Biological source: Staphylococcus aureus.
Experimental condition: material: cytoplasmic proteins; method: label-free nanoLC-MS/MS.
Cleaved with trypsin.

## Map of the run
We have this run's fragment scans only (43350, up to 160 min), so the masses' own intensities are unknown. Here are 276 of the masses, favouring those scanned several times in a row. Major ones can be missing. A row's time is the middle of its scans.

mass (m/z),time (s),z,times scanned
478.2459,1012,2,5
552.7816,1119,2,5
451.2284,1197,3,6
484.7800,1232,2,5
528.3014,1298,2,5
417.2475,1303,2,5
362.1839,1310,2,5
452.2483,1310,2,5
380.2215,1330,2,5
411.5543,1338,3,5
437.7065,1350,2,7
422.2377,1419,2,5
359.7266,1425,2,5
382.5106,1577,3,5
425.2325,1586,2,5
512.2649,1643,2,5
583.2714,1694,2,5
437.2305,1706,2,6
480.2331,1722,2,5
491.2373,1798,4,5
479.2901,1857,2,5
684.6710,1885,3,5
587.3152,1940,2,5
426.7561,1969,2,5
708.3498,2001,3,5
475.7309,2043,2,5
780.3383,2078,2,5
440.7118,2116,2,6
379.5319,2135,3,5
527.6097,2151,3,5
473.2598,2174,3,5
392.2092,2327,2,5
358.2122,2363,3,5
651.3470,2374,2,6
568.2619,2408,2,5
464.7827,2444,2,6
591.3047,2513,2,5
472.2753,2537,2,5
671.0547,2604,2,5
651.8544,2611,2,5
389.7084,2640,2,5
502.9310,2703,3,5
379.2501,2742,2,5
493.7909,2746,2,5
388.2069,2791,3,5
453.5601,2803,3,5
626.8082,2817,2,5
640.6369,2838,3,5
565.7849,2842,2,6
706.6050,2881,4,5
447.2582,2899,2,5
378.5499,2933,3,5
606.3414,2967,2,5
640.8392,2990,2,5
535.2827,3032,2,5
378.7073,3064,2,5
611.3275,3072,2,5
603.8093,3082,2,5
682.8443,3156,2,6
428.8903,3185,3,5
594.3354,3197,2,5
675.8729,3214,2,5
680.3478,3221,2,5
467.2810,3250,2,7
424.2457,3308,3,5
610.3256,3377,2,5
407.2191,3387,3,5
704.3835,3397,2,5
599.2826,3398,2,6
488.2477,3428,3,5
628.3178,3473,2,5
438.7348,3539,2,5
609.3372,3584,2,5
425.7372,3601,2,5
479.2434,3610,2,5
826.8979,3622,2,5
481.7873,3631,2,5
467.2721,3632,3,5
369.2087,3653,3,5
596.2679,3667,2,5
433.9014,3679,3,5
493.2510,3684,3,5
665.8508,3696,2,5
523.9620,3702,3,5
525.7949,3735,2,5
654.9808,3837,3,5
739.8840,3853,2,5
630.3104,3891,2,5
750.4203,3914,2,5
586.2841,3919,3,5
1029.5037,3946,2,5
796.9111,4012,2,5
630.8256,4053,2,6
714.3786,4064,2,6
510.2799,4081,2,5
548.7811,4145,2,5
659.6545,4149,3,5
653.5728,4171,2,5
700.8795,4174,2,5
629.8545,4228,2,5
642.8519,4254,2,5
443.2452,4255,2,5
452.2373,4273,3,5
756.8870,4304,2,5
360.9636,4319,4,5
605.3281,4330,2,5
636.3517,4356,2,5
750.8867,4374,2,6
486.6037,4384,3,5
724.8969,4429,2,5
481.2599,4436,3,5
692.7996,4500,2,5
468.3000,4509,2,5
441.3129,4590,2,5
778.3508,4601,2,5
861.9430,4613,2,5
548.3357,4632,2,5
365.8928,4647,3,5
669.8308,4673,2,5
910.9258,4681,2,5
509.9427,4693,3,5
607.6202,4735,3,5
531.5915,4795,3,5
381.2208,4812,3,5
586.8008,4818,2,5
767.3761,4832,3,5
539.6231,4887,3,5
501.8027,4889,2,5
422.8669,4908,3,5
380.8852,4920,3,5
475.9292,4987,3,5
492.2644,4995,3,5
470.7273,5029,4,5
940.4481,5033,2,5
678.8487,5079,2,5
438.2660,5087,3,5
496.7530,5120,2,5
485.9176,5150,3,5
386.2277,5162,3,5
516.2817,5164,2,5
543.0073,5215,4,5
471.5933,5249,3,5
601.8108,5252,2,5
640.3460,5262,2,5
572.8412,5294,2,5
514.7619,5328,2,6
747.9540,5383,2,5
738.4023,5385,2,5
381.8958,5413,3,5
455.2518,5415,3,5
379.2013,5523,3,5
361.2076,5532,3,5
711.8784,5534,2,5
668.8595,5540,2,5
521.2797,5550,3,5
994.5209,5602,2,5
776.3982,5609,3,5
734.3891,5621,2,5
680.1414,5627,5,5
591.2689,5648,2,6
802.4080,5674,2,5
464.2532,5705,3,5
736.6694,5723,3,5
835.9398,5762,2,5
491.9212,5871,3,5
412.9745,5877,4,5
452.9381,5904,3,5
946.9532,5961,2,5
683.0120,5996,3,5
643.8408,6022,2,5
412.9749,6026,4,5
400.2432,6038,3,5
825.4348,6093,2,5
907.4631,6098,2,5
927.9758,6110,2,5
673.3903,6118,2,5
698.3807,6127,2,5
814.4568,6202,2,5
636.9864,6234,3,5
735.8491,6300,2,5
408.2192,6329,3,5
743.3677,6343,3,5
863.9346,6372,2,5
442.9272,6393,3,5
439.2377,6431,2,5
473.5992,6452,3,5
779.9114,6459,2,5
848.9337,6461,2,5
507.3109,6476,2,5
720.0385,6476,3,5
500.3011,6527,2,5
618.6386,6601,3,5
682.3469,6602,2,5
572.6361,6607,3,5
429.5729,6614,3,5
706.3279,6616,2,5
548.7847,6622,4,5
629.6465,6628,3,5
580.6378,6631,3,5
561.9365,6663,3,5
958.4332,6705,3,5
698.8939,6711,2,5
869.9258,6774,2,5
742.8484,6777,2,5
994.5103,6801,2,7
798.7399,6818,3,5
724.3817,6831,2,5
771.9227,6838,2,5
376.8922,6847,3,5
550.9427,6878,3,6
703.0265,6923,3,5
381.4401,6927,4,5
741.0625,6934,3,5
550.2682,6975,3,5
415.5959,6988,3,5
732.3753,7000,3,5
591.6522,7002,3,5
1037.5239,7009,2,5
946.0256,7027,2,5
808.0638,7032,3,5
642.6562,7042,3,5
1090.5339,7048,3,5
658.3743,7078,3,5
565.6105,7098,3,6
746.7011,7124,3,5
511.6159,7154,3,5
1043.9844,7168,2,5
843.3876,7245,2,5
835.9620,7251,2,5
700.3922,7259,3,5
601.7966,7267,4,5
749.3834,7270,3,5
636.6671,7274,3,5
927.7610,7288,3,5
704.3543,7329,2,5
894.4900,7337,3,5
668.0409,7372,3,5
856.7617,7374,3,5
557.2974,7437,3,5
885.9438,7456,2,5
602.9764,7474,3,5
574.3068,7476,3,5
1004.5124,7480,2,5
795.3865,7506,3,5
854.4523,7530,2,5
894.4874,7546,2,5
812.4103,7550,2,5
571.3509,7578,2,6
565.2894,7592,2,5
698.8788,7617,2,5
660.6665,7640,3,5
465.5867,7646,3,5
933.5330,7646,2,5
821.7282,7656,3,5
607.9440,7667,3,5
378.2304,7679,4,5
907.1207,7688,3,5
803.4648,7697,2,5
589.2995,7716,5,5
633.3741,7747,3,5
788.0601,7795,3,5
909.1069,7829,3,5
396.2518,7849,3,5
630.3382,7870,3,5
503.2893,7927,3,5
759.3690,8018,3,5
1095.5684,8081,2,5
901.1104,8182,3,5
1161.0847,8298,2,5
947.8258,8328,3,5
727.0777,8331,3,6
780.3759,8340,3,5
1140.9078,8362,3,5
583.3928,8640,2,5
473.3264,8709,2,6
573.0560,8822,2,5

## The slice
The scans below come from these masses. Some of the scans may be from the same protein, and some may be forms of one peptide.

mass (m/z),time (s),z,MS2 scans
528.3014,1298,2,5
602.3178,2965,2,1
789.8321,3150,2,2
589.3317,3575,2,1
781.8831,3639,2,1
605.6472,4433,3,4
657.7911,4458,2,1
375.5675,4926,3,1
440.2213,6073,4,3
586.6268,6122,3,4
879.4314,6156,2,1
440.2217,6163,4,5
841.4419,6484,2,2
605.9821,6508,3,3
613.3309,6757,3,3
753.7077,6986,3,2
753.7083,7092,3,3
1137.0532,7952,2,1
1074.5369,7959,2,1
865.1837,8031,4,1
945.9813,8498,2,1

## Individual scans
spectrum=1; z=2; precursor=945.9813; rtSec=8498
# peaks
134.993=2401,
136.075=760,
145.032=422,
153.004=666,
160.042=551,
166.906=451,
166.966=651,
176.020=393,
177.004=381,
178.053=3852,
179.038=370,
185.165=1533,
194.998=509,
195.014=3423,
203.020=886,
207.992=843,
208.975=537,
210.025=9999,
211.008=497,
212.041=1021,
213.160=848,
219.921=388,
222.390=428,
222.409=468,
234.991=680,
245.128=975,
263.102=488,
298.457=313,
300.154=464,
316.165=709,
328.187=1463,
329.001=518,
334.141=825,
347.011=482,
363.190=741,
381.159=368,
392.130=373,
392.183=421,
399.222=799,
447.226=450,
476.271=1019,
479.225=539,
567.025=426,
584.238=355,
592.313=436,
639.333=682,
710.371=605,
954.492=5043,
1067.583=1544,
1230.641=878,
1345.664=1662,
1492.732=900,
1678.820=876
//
Marked peaks:
y3	363.19
y4	476.27
y5	639.33
y6	710.37
y8	954.49
y9	1067.58
y10	1230.64
y11	1345.66
y12	1492.73
b2	213.16
b3	328.19
b4	399.22
a2	185.17
int LDA	300.15
int PFA	316.17
int DAF	334.14
int DYI	392.18
int LDAF	447.23
int PFAY	479.23
int PFAYL	592.31
Imm-Y	136.08
Suggested sequence: VLDAFDYIPFAYLTDK, probability 99%
Protein: Phenol-soluble modulin export ABC transporter permease subunit PmtD (D7S40_12560, A0A641A693)

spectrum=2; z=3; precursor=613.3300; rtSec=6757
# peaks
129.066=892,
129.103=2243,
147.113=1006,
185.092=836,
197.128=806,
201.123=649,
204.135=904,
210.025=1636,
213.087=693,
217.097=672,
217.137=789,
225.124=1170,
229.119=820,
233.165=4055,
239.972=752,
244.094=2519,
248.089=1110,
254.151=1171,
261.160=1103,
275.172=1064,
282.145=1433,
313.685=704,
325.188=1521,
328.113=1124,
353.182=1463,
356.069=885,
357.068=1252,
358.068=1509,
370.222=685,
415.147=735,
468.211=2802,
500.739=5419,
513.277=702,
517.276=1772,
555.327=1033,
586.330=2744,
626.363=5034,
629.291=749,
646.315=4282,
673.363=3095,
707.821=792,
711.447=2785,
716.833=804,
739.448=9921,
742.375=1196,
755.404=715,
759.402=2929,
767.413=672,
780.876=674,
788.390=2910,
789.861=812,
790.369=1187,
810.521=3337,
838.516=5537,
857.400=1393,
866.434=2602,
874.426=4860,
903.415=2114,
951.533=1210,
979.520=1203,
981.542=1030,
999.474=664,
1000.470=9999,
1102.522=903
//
Marked peaks:
y5	586.33
y6	673.36
y7	788.39
y8	903.42
y9	1000.47
y9(2+)	500.74
b5	555.33
b6	626.36
b6(2+)	313.69
b7	739.45
b8	838.52
a7	711.45
a8	810.52
int PDD	328.11
int PDDS	415.15
Suggested sequence: RLGEVALVPDDSPISNR, probability 99%
Protein: Aminopeptidase (EIH03_11305, A0AB37XS82)

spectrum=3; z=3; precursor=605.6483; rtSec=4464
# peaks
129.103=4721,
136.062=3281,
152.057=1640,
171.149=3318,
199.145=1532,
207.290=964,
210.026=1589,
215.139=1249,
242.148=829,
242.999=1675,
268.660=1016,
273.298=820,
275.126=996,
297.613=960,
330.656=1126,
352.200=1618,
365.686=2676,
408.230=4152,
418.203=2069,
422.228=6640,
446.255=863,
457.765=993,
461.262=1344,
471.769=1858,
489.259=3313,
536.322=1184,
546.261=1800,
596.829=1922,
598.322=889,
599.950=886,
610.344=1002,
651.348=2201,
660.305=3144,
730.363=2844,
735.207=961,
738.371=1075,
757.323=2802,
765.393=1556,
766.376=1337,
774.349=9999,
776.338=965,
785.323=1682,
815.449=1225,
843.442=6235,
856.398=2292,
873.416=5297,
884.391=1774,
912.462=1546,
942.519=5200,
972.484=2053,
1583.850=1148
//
Marked peaks:
y3	418.20
y4	546.26
y5	660.31
y5(2+)	330.66
y6	774.35
y7	873.42
y8	972.48
b2	215.14
b3	352.20
b4	489.26
b7	730.36
b7(2+)	365.69
b8	843.44
b8(2+)	422.23
b9	942.52
b9(2+)	471.77
y6-17	757.32
y7-17	856.40
a4	461.26
a8	815.45
int VV-28	171.15
int VV	199.15
int HH	275.13
Suggested sequence: ITHHPSGIVVNNQNER, probability 99%
Protein: Peptide chain release factor 2 (prfB, Q99VM1)

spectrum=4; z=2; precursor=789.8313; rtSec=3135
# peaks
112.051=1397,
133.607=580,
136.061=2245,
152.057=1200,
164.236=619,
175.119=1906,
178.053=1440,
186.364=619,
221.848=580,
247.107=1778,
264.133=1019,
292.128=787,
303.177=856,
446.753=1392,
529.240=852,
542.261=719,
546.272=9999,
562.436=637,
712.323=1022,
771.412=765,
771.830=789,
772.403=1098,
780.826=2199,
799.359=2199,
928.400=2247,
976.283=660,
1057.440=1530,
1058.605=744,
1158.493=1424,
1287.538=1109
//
Marked peaks:
y1	175.12
y6	712.32
y7	799.36
y8	928.40
y9	1057.44
y10	1158.49
y11	1287.54
b2	292.13
a2	264.13
prec-18(2+)	780.83
Suggested sequence: QYETEESGTSYER, probability 99%
Protein: ATP-dependent helicase/nuclease subunit A (addA, Q99VC3)

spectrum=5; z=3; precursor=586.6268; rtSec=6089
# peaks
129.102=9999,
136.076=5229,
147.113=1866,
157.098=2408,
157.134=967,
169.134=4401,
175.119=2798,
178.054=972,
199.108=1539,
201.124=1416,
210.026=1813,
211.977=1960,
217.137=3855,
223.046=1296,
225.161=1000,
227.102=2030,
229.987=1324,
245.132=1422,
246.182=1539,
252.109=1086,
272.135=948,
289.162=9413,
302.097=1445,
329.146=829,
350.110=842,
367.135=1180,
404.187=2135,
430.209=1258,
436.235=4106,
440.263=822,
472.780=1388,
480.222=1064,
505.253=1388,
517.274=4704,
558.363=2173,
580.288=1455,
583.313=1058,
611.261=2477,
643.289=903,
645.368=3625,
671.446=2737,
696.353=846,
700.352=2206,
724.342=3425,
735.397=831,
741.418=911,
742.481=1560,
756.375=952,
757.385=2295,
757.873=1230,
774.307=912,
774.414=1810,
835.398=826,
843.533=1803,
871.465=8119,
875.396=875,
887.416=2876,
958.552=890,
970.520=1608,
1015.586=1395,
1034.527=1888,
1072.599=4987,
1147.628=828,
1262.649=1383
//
Marked peaks:
y1	175.12
y2	289.16
y3	404.19
y4	517.27
y5	645.37
y6	774.41
y7	871.47
y7(2+)	436.24
y8	1034.53
y10	1262.65
y11(2+)	700.35
y12(3+)	505.25
b2	245.13
b5	611.26
b6	724.34
b7	887.42
y2-17	272.14
a2	217.14
a6	696.35
int PE-28	199.11
int PE	227.10
int NH	252.11
int NHD	367.14
int NHDL	480.22
int PEKID	583.31
Imm-Y	136.08
Suggested sequence: LMNHDLYPEKIDNR, probability 99%
Protein: NADPH-dependent 7-cyano-7-deazaguanine reductase (queF, Q99VP5)

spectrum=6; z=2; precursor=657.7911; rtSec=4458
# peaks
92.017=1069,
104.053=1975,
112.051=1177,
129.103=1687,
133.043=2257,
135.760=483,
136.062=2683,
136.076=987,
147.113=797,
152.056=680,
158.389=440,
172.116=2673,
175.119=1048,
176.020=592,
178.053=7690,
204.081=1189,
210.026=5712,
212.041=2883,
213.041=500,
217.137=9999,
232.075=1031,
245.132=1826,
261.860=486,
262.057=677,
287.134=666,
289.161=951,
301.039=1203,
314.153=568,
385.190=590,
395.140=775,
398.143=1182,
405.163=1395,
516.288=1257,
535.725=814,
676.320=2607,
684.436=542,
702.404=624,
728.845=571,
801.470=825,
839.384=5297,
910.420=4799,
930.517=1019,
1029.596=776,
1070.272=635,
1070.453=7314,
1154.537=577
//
Marked peaks:
y1	175.12
y2	289.16
y4	516.29
y5	676.32
y6	839.38
y7	910.42
y8	1070.45
y8(2+)	535.73
b2	245.13
b3	405.16
a2	217.14
int C(+57.02)A-28	204.08
int C(+57.02)A	232.08
int C(+57.02)AY	395.14
Imm-M	104.05
Imm-C(cam)	133.04
Imm-Y	136.08
Suggested sequence: MIC(+57.02)AYC(+57.02)NINR, probability 99%
Protein: TetR family transcriptional regulator (TMSFP482_22250, A0A5S9C511)

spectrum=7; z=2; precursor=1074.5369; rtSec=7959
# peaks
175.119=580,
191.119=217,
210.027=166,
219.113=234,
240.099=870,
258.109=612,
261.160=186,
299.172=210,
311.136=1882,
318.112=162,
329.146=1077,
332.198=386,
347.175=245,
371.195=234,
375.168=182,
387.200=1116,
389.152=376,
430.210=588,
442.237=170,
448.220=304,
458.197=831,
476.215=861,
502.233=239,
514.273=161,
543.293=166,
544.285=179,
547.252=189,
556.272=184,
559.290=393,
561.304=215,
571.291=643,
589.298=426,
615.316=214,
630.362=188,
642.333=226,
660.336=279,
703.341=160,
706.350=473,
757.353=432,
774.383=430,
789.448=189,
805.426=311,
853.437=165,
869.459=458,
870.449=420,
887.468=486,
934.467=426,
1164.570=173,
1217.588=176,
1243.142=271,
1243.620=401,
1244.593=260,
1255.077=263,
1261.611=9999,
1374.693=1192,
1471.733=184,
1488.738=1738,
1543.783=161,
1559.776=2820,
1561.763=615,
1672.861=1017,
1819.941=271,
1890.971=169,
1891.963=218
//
Marked peaks:
y1	175.12
y3	387.20
y5	559.29
y6	706.35
y7	805.43
y8	934.47
y10	1164.57
y11	1261.61
y12	1374.69
y13	1488.74
y14	1559.78
y15	1672.86
y16	1819.94
y17	1890.97
b2	258.11
b3	329.15
b4	476.22
b5	589.30
b6	660.34
b7	774.38
b8	887.47
y11-17	1244.59
b2-18	240.10
b3-18	311.14
b5-18	571.29
b6-18	642.33
b7-17	757.35
b8-18	869.46
b8-17	870.45
a4	448.22
a5	561.30
int AF-28	191.12
int AF	219.11
int FI	261.16
int IAN	299.17
int AFI	332.20
int QAF	347.18
y17 13C	1891.96
Suggested sequence: EQAFIANIPTEEVFTAPDR, probability 99%
Protein: Aminopeptidase (EIH03_11305, A0AB37XS82)

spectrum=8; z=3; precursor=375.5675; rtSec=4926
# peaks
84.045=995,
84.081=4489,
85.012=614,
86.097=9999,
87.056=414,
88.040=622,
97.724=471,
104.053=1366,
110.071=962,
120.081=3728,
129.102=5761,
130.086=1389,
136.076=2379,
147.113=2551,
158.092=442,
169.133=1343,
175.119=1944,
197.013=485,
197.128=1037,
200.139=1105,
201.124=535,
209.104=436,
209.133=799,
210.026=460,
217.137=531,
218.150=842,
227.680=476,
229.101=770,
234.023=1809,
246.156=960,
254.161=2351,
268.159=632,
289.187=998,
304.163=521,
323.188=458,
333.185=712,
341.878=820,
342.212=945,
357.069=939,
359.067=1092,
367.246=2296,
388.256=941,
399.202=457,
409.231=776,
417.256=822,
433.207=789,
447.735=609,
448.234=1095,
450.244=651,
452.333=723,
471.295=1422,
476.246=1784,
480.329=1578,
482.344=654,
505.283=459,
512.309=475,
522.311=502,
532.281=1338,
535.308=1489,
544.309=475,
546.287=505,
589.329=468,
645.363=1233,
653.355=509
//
Marked peaks:
y1	175.12
y3	417.26
y3(2+)	209.13
y4	532.28
y5	645.36
y5(2+)	323.19
b2	254.16
b3	367.25
b4	480.33
y1-17	158.09
a4	452.33
Imm-K-17	84.08
Imm-L/I	86.10
Imm-N	87.06
Imm-D	88.04
Suggested sequence: RPIILDNKR, probability 99%
Protein: Global transcriptional regulator Spx (spx, P60378)

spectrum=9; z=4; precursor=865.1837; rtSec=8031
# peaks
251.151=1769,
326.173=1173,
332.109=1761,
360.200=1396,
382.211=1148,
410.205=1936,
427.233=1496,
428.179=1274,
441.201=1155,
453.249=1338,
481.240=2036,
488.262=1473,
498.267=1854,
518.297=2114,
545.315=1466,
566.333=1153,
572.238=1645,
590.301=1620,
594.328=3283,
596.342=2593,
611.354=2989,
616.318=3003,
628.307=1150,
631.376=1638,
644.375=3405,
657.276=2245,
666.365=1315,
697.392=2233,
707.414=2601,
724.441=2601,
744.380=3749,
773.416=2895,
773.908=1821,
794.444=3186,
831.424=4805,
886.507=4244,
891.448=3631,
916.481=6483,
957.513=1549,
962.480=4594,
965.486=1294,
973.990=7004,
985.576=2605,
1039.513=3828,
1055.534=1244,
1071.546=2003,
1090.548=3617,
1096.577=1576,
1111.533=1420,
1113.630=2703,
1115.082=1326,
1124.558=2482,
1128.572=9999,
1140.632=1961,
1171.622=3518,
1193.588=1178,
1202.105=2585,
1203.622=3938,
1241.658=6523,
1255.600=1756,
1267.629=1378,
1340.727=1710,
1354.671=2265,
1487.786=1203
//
Marked peaks:
y3	360.20
y4	488.26
y5	616.32
y6	744.38
y7	891.45
y8	962.48
y9	1090.55
y10	1203.62
y11(2+)	666.37
y13(2+)	773.91
y14(2+)	831.42
y16(2+)	916.48
y17(2+)	973.99
y18(2+)	1039.51
y21(2+)	1202.11
b5	427.23
b6	498.27
b7	611.35
b8	724.44
b11	1055.53
b13	1267.63
y17-17(2+)	965.49
y21-17(2+)	1193.59
b5-17	410.21
b6-17	481.24
b7-17	594.33
b8-17	707.41
b9-17	794.44
int PDL	326.17
int SED	332.11
int DPDL	441.20
int PDLMD	572.24
Suggested sequence: GAANLALISEDPDLMDGIDSQKLQAFQQQNAR, probability 99%
Protein: Aminopeptidase (EIH03_11305, A0AB37XS82)
Apparently also in the isolation window: DGKPVVTPSQDMVLGNYYLTLER/3 at m/z 865.78, with y4 518.30, b6 596.34, y5 631.38, b7 697.39, y7 957.51, y8 1071.55, b11 1124.56, y9 1128.57, y10 1241.66, b12 1255.60, y11 1340.73, b13 1354.67

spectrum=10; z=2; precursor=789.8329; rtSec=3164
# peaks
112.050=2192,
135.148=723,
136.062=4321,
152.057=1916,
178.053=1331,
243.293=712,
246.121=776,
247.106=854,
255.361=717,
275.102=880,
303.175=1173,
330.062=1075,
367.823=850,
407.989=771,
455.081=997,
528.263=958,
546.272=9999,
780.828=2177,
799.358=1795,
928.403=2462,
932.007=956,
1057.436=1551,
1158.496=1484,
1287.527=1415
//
The same precursor as scan 4 and at about the same time. The peaks in common include scan 4's y7, y8, y9, y10 and y11.
Marked peaks:
y7	799.36
y8	928.40
y9	1057.44
y10	1158.50
y11	1287.53
b2-17	275.10
prec-18(2+)	780.83
Suggested sequence: QYETEESGTSYER, probability 90%
Protein: ATP-dependent helicase/nuclease subunit A (addA, Q99VC3)

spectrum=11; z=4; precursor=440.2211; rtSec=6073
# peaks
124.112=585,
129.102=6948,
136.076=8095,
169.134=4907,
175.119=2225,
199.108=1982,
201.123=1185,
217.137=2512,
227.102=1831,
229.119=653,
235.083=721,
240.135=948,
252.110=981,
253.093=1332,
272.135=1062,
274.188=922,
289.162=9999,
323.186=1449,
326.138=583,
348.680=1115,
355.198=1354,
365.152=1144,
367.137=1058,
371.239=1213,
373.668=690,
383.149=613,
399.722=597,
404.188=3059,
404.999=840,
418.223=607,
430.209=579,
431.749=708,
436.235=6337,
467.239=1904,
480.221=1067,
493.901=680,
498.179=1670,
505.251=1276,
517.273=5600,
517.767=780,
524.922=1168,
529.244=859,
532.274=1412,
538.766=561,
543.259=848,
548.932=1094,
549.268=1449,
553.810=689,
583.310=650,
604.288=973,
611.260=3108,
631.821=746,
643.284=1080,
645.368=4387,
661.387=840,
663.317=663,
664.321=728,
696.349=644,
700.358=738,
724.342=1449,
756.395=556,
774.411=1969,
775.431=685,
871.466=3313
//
The same neutral mass as scan 5, in a different charge state and at about the same time. The peaks in common include scan 5's y3, y4, y5, y6, y7, y7(2+), y11(2+) and y12(3+).
Marked peaks:
y1	175.12
y2	289.16
y3	404.19
y4	517.27
y5	645.37
y5(2+)	323.19
y6	774.41
y7	871.47
y7(2+)	436.24
y8(2+)	517.77
y10(2+)	631.82
y11(2+)	700.36
y11(3+)	467.24
y12(3+)	505.25
y13(3+)	548.93
b5	611.26
b6	724.34
y2-17	272.14
y6-18	756.40
a2	217.14
a6	696.35
int PE-28	199.11
int DL-28	201.12
int PE	227.10
int DL	229.12
int NH	252.11
int HD	253.09
int PEK	355.20
int NHD	367.14
int MNH	383.15
int NHDL	480.22
int MNHD	498.18
int HDLY	529.24
int PEKID	583.31
Imm-Y	136.08
y13(3+) 13C	549.27
Suggested sequence: LMNHDLYPEKIDNR, probability 99%
Protein: NADPH-dependent 7-cyano-7-deazaguanine reductase (queF, Q99VP5)

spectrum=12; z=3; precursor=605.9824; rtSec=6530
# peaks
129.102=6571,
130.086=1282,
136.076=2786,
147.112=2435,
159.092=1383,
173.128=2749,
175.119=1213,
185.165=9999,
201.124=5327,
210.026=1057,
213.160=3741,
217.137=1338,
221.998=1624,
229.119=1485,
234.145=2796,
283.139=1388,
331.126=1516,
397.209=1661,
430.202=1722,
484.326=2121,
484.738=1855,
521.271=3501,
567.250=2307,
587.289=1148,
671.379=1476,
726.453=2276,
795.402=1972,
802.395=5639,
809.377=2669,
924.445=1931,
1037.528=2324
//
Marked peaks:
y1	147.11
y2	234.15
y3	397.21
y7	795.40
y8	924.45
y9	1037.53
y15(2+)	802.40
b2	213.16
y1-18	129.10
y1-17	130.09
a2	185.17
int SAGD	331.13
Imm-Y	136.08
Suggested sequence: IVSAGDVHLEPMAVYSK, probability 90%
Protein: Lipoprotein (QU38_11155, A0AA40MIQ1)

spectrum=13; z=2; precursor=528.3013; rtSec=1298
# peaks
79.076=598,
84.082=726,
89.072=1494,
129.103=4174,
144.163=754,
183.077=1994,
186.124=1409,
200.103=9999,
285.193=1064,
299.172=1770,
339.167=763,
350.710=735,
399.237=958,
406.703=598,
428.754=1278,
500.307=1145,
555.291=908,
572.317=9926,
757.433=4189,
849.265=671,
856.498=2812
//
Marked peaks:
y5	572.32
y6(2+)	350.71
y7	757.43
y8	856.50
y8(2+)	428.75
b2	200.10
b3	299.17
y5-17	555.29
b2-17	183.08
b4-17	339.17
int GK	186.12
int VGK	285.19
Imm-K-17	84.08
Suggested sequence: AQVGKPVSNR, probability 90%
Protein: CHAP domain-containing protein (GO941_12670, A0A6B0D5B6)

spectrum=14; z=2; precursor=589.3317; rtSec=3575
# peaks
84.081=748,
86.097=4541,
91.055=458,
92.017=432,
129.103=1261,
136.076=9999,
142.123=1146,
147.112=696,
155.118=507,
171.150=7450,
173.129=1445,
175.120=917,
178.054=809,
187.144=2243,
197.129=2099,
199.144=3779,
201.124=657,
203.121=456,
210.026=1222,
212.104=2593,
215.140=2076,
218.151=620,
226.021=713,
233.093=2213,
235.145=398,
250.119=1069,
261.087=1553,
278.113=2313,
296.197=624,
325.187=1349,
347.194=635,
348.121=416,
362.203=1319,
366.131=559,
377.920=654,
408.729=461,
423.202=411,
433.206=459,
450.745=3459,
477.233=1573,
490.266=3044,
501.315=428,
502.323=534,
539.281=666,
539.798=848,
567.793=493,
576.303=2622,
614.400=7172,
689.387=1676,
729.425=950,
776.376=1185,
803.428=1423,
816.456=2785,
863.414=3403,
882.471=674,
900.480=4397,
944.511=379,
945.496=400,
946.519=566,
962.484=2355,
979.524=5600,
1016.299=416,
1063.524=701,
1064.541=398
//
Marked peaks:
y1	175.12
y5	614.40
y6	729.43
y7	816.46
y7(2+)	408.73
y8	979.52
y8(2+)	490.27
y9(2+)	539.80
b2	199.14
b3	362.20
y8-17	962.48
a2	171.15
int YSD-18	348.12
int YSD	366.13
Imm-K-17	84.08
Imm-L/I	86.10
Imm-Y	136.08
Suggested sequence: VVYSDPTLKR, probability 99%
Protein: Aminopeptidase (EIH03_11305, A0AB37XS82)
Apparently also in the isolation window: ITVSTNDVEAK/2 at m/z 588.81, with y1 147.11, b2 215.14, y2 218.15, y3 347.19, y7 776.38, y8 863.41, y10 1063.52

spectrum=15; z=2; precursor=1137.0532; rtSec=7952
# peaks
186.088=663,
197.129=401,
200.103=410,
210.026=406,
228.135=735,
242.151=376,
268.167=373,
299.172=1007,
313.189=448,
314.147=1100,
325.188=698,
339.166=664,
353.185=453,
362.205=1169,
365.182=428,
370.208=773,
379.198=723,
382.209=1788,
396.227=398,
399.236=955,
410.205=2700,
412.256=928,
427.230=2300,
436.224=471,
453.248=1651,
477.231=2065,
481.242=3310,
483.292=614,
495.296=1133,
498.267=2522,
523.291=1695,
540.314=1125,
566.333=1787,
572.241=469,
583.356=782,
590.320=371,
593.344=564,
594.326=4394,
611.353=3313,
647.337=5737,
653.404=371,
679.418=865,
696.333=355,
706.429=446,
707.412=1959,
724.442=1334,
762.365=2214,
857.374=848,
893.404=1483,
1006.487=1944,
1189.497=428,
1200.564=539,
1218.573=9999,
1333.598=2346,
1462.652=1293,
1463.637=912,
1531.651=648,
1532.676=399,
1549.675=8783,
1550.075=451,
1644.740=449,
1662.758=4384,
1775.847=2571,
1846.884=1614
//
Relative to scan 9, the neutral mass is about 1184.61 Da lighter. The peaks in common include scan 9's b5, b6, b7 and b8.
Marked peaks:
y3	362.21
y4	477.23
y5	590.32
y6	647.34
y7	762.37
y8	893.40
y9	1006.49
y11	1218.57
y12	1333.60
y13	1462.65
y14	1549.68
y15	1662.76
y16	1775.85
y17	1846.88
b3	200.10
b4	314.15
b5	427.23
b6	498.27
b7	611.35
b8	724.44
y11-18	1200.56
y14-18	1531.65
y15-18	1644.74
b5-17	410.21
b6-17	481.24
b7-18	593.34
b7-17	594.33
b8-18	706.43
b8-17	707.41
a5	399.24
a7	583.36
int AN	186.09
int NL	228.14
int ANL	299.17
int AANL	370.21
int NLAL	412.26
int PDLMD	572.24
Suggested sequence: GAANLALISEDPDLMDGIDSQK, probability 99%
Protein: Aminopeptidase (EIH03_11305, A0AB37XS82)

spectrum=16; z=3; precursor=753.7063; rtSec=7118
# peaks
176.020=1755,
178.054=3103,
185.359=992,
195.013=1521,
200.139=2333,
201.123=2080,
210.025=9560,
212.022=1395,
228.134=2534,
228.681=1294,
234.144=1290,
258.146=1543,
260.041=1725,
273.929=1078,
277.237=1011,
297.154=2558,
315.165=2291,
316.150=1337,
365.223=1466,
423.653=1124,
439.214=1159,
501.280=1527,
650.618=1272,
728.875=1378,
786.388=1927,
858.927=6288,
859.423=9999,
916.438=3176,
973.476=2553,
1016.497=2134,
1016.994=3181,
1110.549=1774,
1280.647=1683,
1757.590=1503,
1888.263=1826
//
Marked peaks:
y3	439.21
y12(2+)	728.88
y14(2+)	858.93
y15(2+)	916.44
y17(2+)	1016.50
b3	228.13
b4	315.17
y2-18	258.15
b4-18	297.15
a3	200.14
int SID	316.15
y14(2+) 13C	859.42
y17(2+) 13C	1016.99
Suggested sequence: GGISIDPYTNYGRPNSKYEK, probability 90%
Protein: NADPH-dependent 7-cyano-7-deazaguanine reductase (queF, Q99VP5)

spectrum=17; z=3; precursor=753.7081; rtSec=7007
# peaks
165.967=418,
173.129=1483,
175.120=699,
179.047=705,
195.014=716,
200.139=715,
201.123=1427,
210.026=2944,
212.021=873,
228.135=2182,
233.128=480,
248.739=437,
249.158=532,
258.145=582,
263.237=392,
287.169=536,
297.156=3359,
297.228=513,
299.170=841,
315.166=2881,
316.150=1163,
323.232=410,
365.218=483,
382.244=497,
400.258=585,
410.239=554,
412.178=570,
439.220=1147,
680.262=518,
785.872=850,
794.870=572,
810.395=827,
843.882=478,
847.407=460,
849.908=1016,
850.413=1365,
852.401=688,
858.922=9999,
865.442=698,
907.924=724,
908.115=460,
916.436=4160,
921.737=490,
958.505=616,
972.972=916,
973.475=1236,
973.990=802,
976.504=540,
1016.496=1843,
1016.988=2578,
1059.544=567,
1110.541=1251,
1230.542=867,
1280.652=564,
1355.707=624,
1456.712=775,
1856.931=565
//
Same precursor as scan 16, but 2 min earlier. Shared peaks include that scan's b3, b4, y3, y14(2+), y15(2+) and y17(2+).
Marked peaks:
y3	439.22
y7	865.44
y12	1456.71
y13(2+)	810.40
y14(2+)	858.92
y15(2+)	916.44
y16(2+)	972.97
y17(2+)	1016.50
b3	228.14
b4	315.17
y2-18	258.15
y14-17(2+)	850.41
y15-17(2+)	907.92
b4-18	297.16
b5-18	410.24
b15-17(2+)	794.87
a3	200.14
int IS-28	173.13
int IS	201.12
int SID	316.15
y16(2+) 13C	973.48
y17(2+) 13C	1016.99
Suggested sequence: GGISIDPYTNYGRPNSKYEK, probability 90%
Protein: NADPH-dependent 7-cyano-7-deazaguanine reductase (queF, Q99VP5)

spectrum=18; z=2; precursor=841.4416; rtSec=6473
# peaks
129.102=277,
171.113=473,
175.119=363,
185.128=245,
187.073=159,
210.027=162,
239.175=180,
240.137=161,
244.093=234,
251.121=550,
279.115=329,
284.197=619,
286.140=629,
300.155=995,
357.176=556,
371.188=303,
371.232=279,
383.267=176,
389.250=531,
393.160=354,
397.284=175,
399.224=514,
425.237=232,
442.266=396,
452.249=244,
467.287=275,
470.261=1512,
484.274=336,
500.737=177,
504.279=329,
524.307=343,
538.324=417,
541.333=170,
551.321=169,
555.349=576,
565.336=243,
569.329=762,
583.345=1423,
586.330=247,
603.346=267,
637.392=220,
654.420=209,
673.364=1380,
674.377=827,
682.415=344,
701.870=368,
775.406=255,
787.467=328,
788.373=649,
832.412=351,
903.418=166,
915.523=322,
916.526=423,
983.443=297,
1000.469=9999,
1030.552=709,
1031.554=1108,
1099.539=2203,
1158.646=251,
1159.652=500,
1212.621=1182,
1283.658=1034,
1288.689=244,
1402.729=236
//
Compared with scan 2, the neutral mass is about 156.10 Da lighter. Shared peaks include that scan's y5, y6, y8, y9 and y9(2+). Shifted by that mass: scan 2's b5 to 399.22 (b4 here), b6 to 470.26 (b5 here), b7 to 583.35 (b6 here), b8 to 682.42 (b7 here).
Marked peaks:
y1	175.12
y5	586.33
y6	673.36
y8	903.42
y9	1000.47
y9(2+)	500.74
y10	1099.54
y11	1212.62
y12	1283.66
b2	171.11
b3	300.16
b4	399.22
b5	470.26
b6	583.35
b7	682.42
y9-17	983.44
b5-18	452.25
b6-18	565.34
b13-18	1288.69
a4	371.23
a5	442.27
a6	555.35
a7	654.42
int AL	185.13
int GE	187.07
int VAL	284.20
int GEV	286.14
int GEVA	357.18
int VALV	383.27
int LVPD	425.24
Suggested sequence: LGEVALVPDDSPISNR, probability 99%
Protein: Aminopeptidase (EIH03_11305, A0AB37XS82)
Apparently also in the isolation window: MFNEKDQLAVDTLR/2 at m/z 840.42, with b2 279.12, y3 389.25, b3 393.16, y4 504.28, y5 603.35, y7 787.47, y8 915.52, y9 1030.55, y10 1158.65

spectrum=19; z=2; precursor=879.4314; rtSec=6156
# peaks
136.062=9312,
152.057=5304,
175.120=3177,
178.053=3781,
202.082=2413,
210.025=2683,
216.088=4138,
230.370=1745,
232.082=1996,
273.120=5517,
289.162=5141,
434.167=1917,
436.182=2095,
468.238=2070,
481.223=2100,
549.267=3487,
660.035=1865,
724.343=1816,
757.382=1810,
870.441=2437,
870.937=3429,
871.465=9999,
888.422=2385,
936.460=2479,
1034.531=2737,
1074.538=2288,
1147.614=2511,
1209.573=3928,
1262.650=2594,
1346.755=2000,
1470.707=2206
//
Same neutral mass as scan 11, in a different charge state. The peaks in common include scan 11's b6, y1, y2 and y7.
Marked peaks:
y1	175.12
y2	289.16
y7	871.47
y8	1034.53
y9	1147.61
y10	1262.65
y12(2+)	757.38
b6	724.34
prec-18(2+)	870.44
prec-18(2+) 13C	870.94
Suggested sequence: LMNHDLYPEKIDNR, probability 90%
Protein: NADPH-dependent 7-cyano-7-deazaguanine reductase (queF, Q99VP5)

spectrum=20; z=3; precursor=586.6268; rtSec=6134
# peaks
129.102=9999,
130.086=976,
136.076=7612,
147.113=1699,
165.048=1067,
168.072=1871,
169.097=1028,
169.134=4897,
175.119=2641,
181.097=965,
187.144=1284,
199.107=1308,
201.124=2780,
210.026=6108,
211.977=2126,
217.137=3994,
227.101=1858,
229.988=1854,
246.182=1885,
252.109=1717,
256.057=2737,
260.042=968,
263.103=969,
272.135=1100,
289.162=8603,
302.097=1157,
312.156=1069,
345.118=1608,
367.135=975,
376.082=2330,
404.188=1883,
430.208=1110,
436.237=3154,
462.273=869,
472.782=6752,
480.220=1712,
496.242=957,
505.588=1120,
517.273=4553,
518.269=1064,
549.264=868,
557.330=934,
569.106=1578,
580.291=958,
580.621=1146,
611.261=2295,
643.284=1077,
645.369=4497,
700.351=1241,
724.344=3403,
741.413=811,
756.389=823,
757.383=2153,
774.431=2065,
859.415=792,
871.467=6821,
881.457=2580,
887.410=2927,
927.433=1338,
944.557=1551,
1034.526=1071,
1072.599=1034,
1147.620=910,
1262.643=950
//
The same precursor as scan 5. Shared peaks include scan 5's y3, y4, y5, y7, y7(2+), y8, y10 and y11(2+).
Marked peaks:
y1	175.12
y2	289.16
y3	404.19
y4	517.27
y5	645.37
y7	871.47
y7(2+)	436.24
y8	1034.53
y9	1147.62
y10	1262.64
y11(2+)	700.35
y12(2+)	757.38
b4	496.24
b5	611.26
b6	724.34
b7	887.41
y2-17	272.14
a2	217.14
a7	859.42
prec-18(3+)	580.62
int PE-28	199.11
int PE	227.10
int NH	252.11
int NHD	367.14
int NHDL	480.22
Imm-Y	136.08
Suggested sequence: LMNHDLYPEKIDNR, probability 99%
Protein: NADPH-dependent 7-cyano-7-deazaguanine reductase (queF, Q99VP5)

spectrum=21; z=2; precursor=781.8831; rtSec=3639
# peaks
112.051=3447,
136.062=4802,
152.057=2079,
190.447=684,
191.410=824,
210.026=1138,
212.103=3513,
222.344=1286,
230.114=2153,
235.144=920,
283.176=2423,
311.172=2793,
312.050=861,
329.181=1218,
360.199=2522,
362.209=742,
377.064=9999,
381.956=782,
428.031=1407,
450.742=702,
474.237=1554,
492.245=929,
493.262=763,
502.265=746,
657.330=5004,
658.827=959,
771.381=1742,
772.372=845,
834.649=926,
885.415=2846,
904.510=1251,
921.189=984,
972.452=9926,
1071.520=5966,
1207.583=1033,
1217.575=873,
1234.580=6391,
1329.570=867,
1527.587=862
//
Marked peaks:
y3	360.20
y6	657.33
y7	771.38
y8	885.42
y9	972.45
y10	1071.52
y11	1234.58
b3	230.11
b4	329.18
b5	492.25
b3-18	212.10
b4-18	311.17
b5-18	474.24
int VYV	362.21
Suggested sequence: GATVYVSNNPAEQGR, probability 99%
Protein: Lipoprotein (QU38_11155, A0AA40MIQ1)

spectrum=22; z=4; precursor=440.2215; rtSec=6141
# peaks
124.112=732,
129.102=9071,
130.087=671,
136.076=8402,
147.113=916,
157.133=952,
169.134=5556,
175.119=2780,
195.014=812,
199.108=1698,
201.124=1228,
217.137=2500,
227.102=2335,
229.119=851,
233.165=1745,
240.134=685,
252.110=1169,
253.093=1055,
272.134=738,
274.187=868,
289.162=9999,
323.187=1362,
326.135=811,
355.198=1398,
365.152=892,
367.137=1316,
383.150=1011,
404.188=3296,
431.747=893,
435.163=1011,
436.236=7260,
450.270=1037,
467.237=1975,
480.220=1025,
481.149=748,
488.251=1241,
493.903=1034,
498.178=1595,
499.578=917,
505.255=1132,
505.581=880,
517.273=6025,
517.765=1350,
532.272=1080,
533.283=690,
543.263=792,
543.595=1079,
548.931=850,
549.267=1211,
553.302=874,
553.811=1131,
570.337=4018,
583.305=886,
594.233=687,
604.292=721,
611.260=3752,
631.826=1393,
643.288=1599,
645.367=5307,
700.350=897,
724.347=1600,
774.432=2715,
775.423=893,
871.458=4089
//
Same precursor as scan 11. Shared peaks include scan 11's y7, y7(2+), y8(2+), y10(2+), y11(2+), y11(3+), y12(3+) and y13(3+).
Marked peaks:
y1	175.12
y2	289.16
y3	404.19
y4	517.27
y5	645.37
y5(2+)	323.19
y7	871.46
y7(2+)	436.24
y8(2+)	517.77
y10(2+)	631.83
y11(2+)	700.35
y11(3+)	467.24
y12(3+)	505.26
y13(3+)	548.93
b5	611.26
b6	724.35
y2-17	272.13
b5-17	594.23
a2	217.14
int PE-28	199.11
int DL-28	201.12
int PE	227.10
int DL	229.12
int NH	252.11
int HD	253.09
int PEK	355.20
int NHD	367.14
int MNH	383.15
int NHDL	480.22
int MNHD	498.18
int PEKID	583.31
Imm-Y	136.08
y13(3+) 13C	549.27
Suggested sequence: LMNHDLYPEKIDNR, probability 99%
Protein: NADPH-dependent 7-cyano-7-deazaguanine reductase (queF, Q99VP5)

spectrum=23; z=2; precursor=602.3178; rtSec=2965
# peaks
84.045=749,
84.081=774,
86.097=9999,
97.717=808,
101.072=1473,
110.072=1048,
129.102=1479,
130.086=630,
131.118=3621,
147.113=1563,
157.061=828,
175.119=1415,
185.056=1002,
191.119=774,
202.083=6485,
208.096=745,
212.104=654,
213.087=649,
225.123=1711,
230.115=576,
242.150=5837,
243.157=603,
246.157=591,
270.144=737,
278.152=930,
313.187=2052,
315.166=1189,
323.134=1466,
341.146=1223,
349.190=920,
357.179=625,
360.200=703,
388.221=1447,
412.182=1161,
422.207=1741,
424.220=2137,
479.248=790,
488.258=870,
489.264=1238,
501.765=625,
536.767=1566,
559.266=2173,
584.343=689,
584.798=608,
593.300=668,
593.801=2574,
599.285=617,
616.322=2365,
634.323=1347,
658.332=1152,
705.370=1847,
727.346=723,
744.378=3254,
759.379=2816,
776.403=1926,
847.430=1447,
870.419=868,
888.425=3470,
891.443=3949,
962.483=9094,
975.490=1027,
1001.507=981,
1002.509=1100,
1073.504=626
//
Against scan 9, the neutral mass is about 2254.08 Da lighter. Shared peaks include that scan's y3, y4, y5, y6, y7 and y8.
Marked peaks:
y1	175.12
y2	246.16
y3	360.20
y4	488.26
y5	616.32
y6	744.38
y7	891.44
y8	962.48
b2	242.15
b3	313.19
y5-17	599.29
y6-17	727.35
y9-17	1073.50
b2-17	225.12
prec-17(2+)	593.80
Imm-Q-17	84.05
Imm-L/I	86.10
Imm-Q	101.07
Suggested sequence: LQAFQQQNAR, probability 99%
Protein: Aminopeptidase (EIH03_11305, A0AB37XS82)
Apparently also in the isolation window: SNIETVHGSMK/2 at m/z 601.80, with y1 147.11, b2 202.08, y2 278.15, b3 315.17, y4 422.21, y5 559.27, y6 658.33, y7 759.38, y8 888.43, y9 1001.51

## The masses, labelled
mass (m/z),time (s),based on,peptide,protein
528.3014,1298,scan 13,AQVGKPVSNR,CHAP domain-containing protein (A0A6B0D5B6)
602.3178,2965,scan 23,LQAFQQQNAR,Aminopeptidase (A0AB37XS82)
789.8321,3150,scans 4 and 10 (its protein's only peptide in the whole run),QYETEESGTSYER,addA (rests on one peptide)
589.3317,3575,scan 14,VVYSDPTLKR,Aminopeptidase (A0AB37XS82)
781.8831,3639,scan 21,GATVYVSNNPAEQGR,Lipoprotein (A0AA40MIQ1)
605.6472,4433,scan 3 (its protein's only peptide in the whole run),ITHHPSGIVVNNQNER,prfB (rests on one peptide)
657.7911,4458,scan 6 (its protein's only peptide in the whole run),MIC(+57.02)AYC(+57.02)NINR,TetR family transcriptional regulator (A0A5S9C511) (rests on one peptide)
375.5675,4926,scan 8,RPIILDNKR,spx
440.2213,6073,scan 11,LMNHDLYPEKIDNR,queF
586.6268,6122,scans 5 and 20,LMNHDLYPEKIDNR,queF
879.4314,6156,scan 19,LMNHDLYPEKIDNR,queF
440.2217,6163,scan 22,LMNHDLYPEKIDNR,queF
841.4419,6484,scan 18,LGEVALVPDDSPISNR,Aminopeptidase (A0AB37XS82)
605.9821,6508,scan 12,IVSAGDVHLEPMAVYSK,Lipoprotein (A0AA40MIQ1)
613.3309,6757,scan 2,RLGEVALVPDDSPISNR,Aminopeptidase (A0AB37XS82)
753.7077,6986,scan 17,GGISIDPYTNYGRPNSKYEK,queF
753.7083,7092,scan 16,GGISIDPYTNYGRPNSKYEK,queF
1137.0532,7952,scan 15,GAANLALISEDPDLMDGIDSQK,Aminopeptidase (A0AB37XS82)
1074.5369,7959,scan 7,EQAFIANIPTEEVFTAPDR,Aminopeptidase (A0AB37XS82)
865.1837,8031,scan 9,GAANLALISEDPDLMDGIDSQKLQAFQQQNAR,Aminopeptidase (A0AB37XS82)
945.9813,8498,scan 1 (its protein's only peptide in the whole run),VLDAFDYIPFAYLTDK,Phenol-soluble modulin export ABC transporter permease subunit PmtD (A0A641A693) (rests on one peptide)

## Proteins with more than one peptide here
- Scans 2, 7, 9, 14, 15, 18 and 23: 7 peptides of Aminopeptidase (EIH03_11305, A0AB37XS82). These scans cover residues 60-69, 100-131, 245-263 and 319-335 of its 418 residues.
- Scans 5, 11, 16, 17, 19, 20 and 22: 2 peptides of NADPH-dependent 7-cyano-7-deazaguanine reductase (queF, Q99VP5). These scans cover residues 128-147 and 153-166 of its 166 residues.
- Scans 12 and 21: 2 peptides of Lipoprotein (QU38_11155, A0AA40MIQ1). These scans cover residues 102-118 and 129-143 of its 273 residues.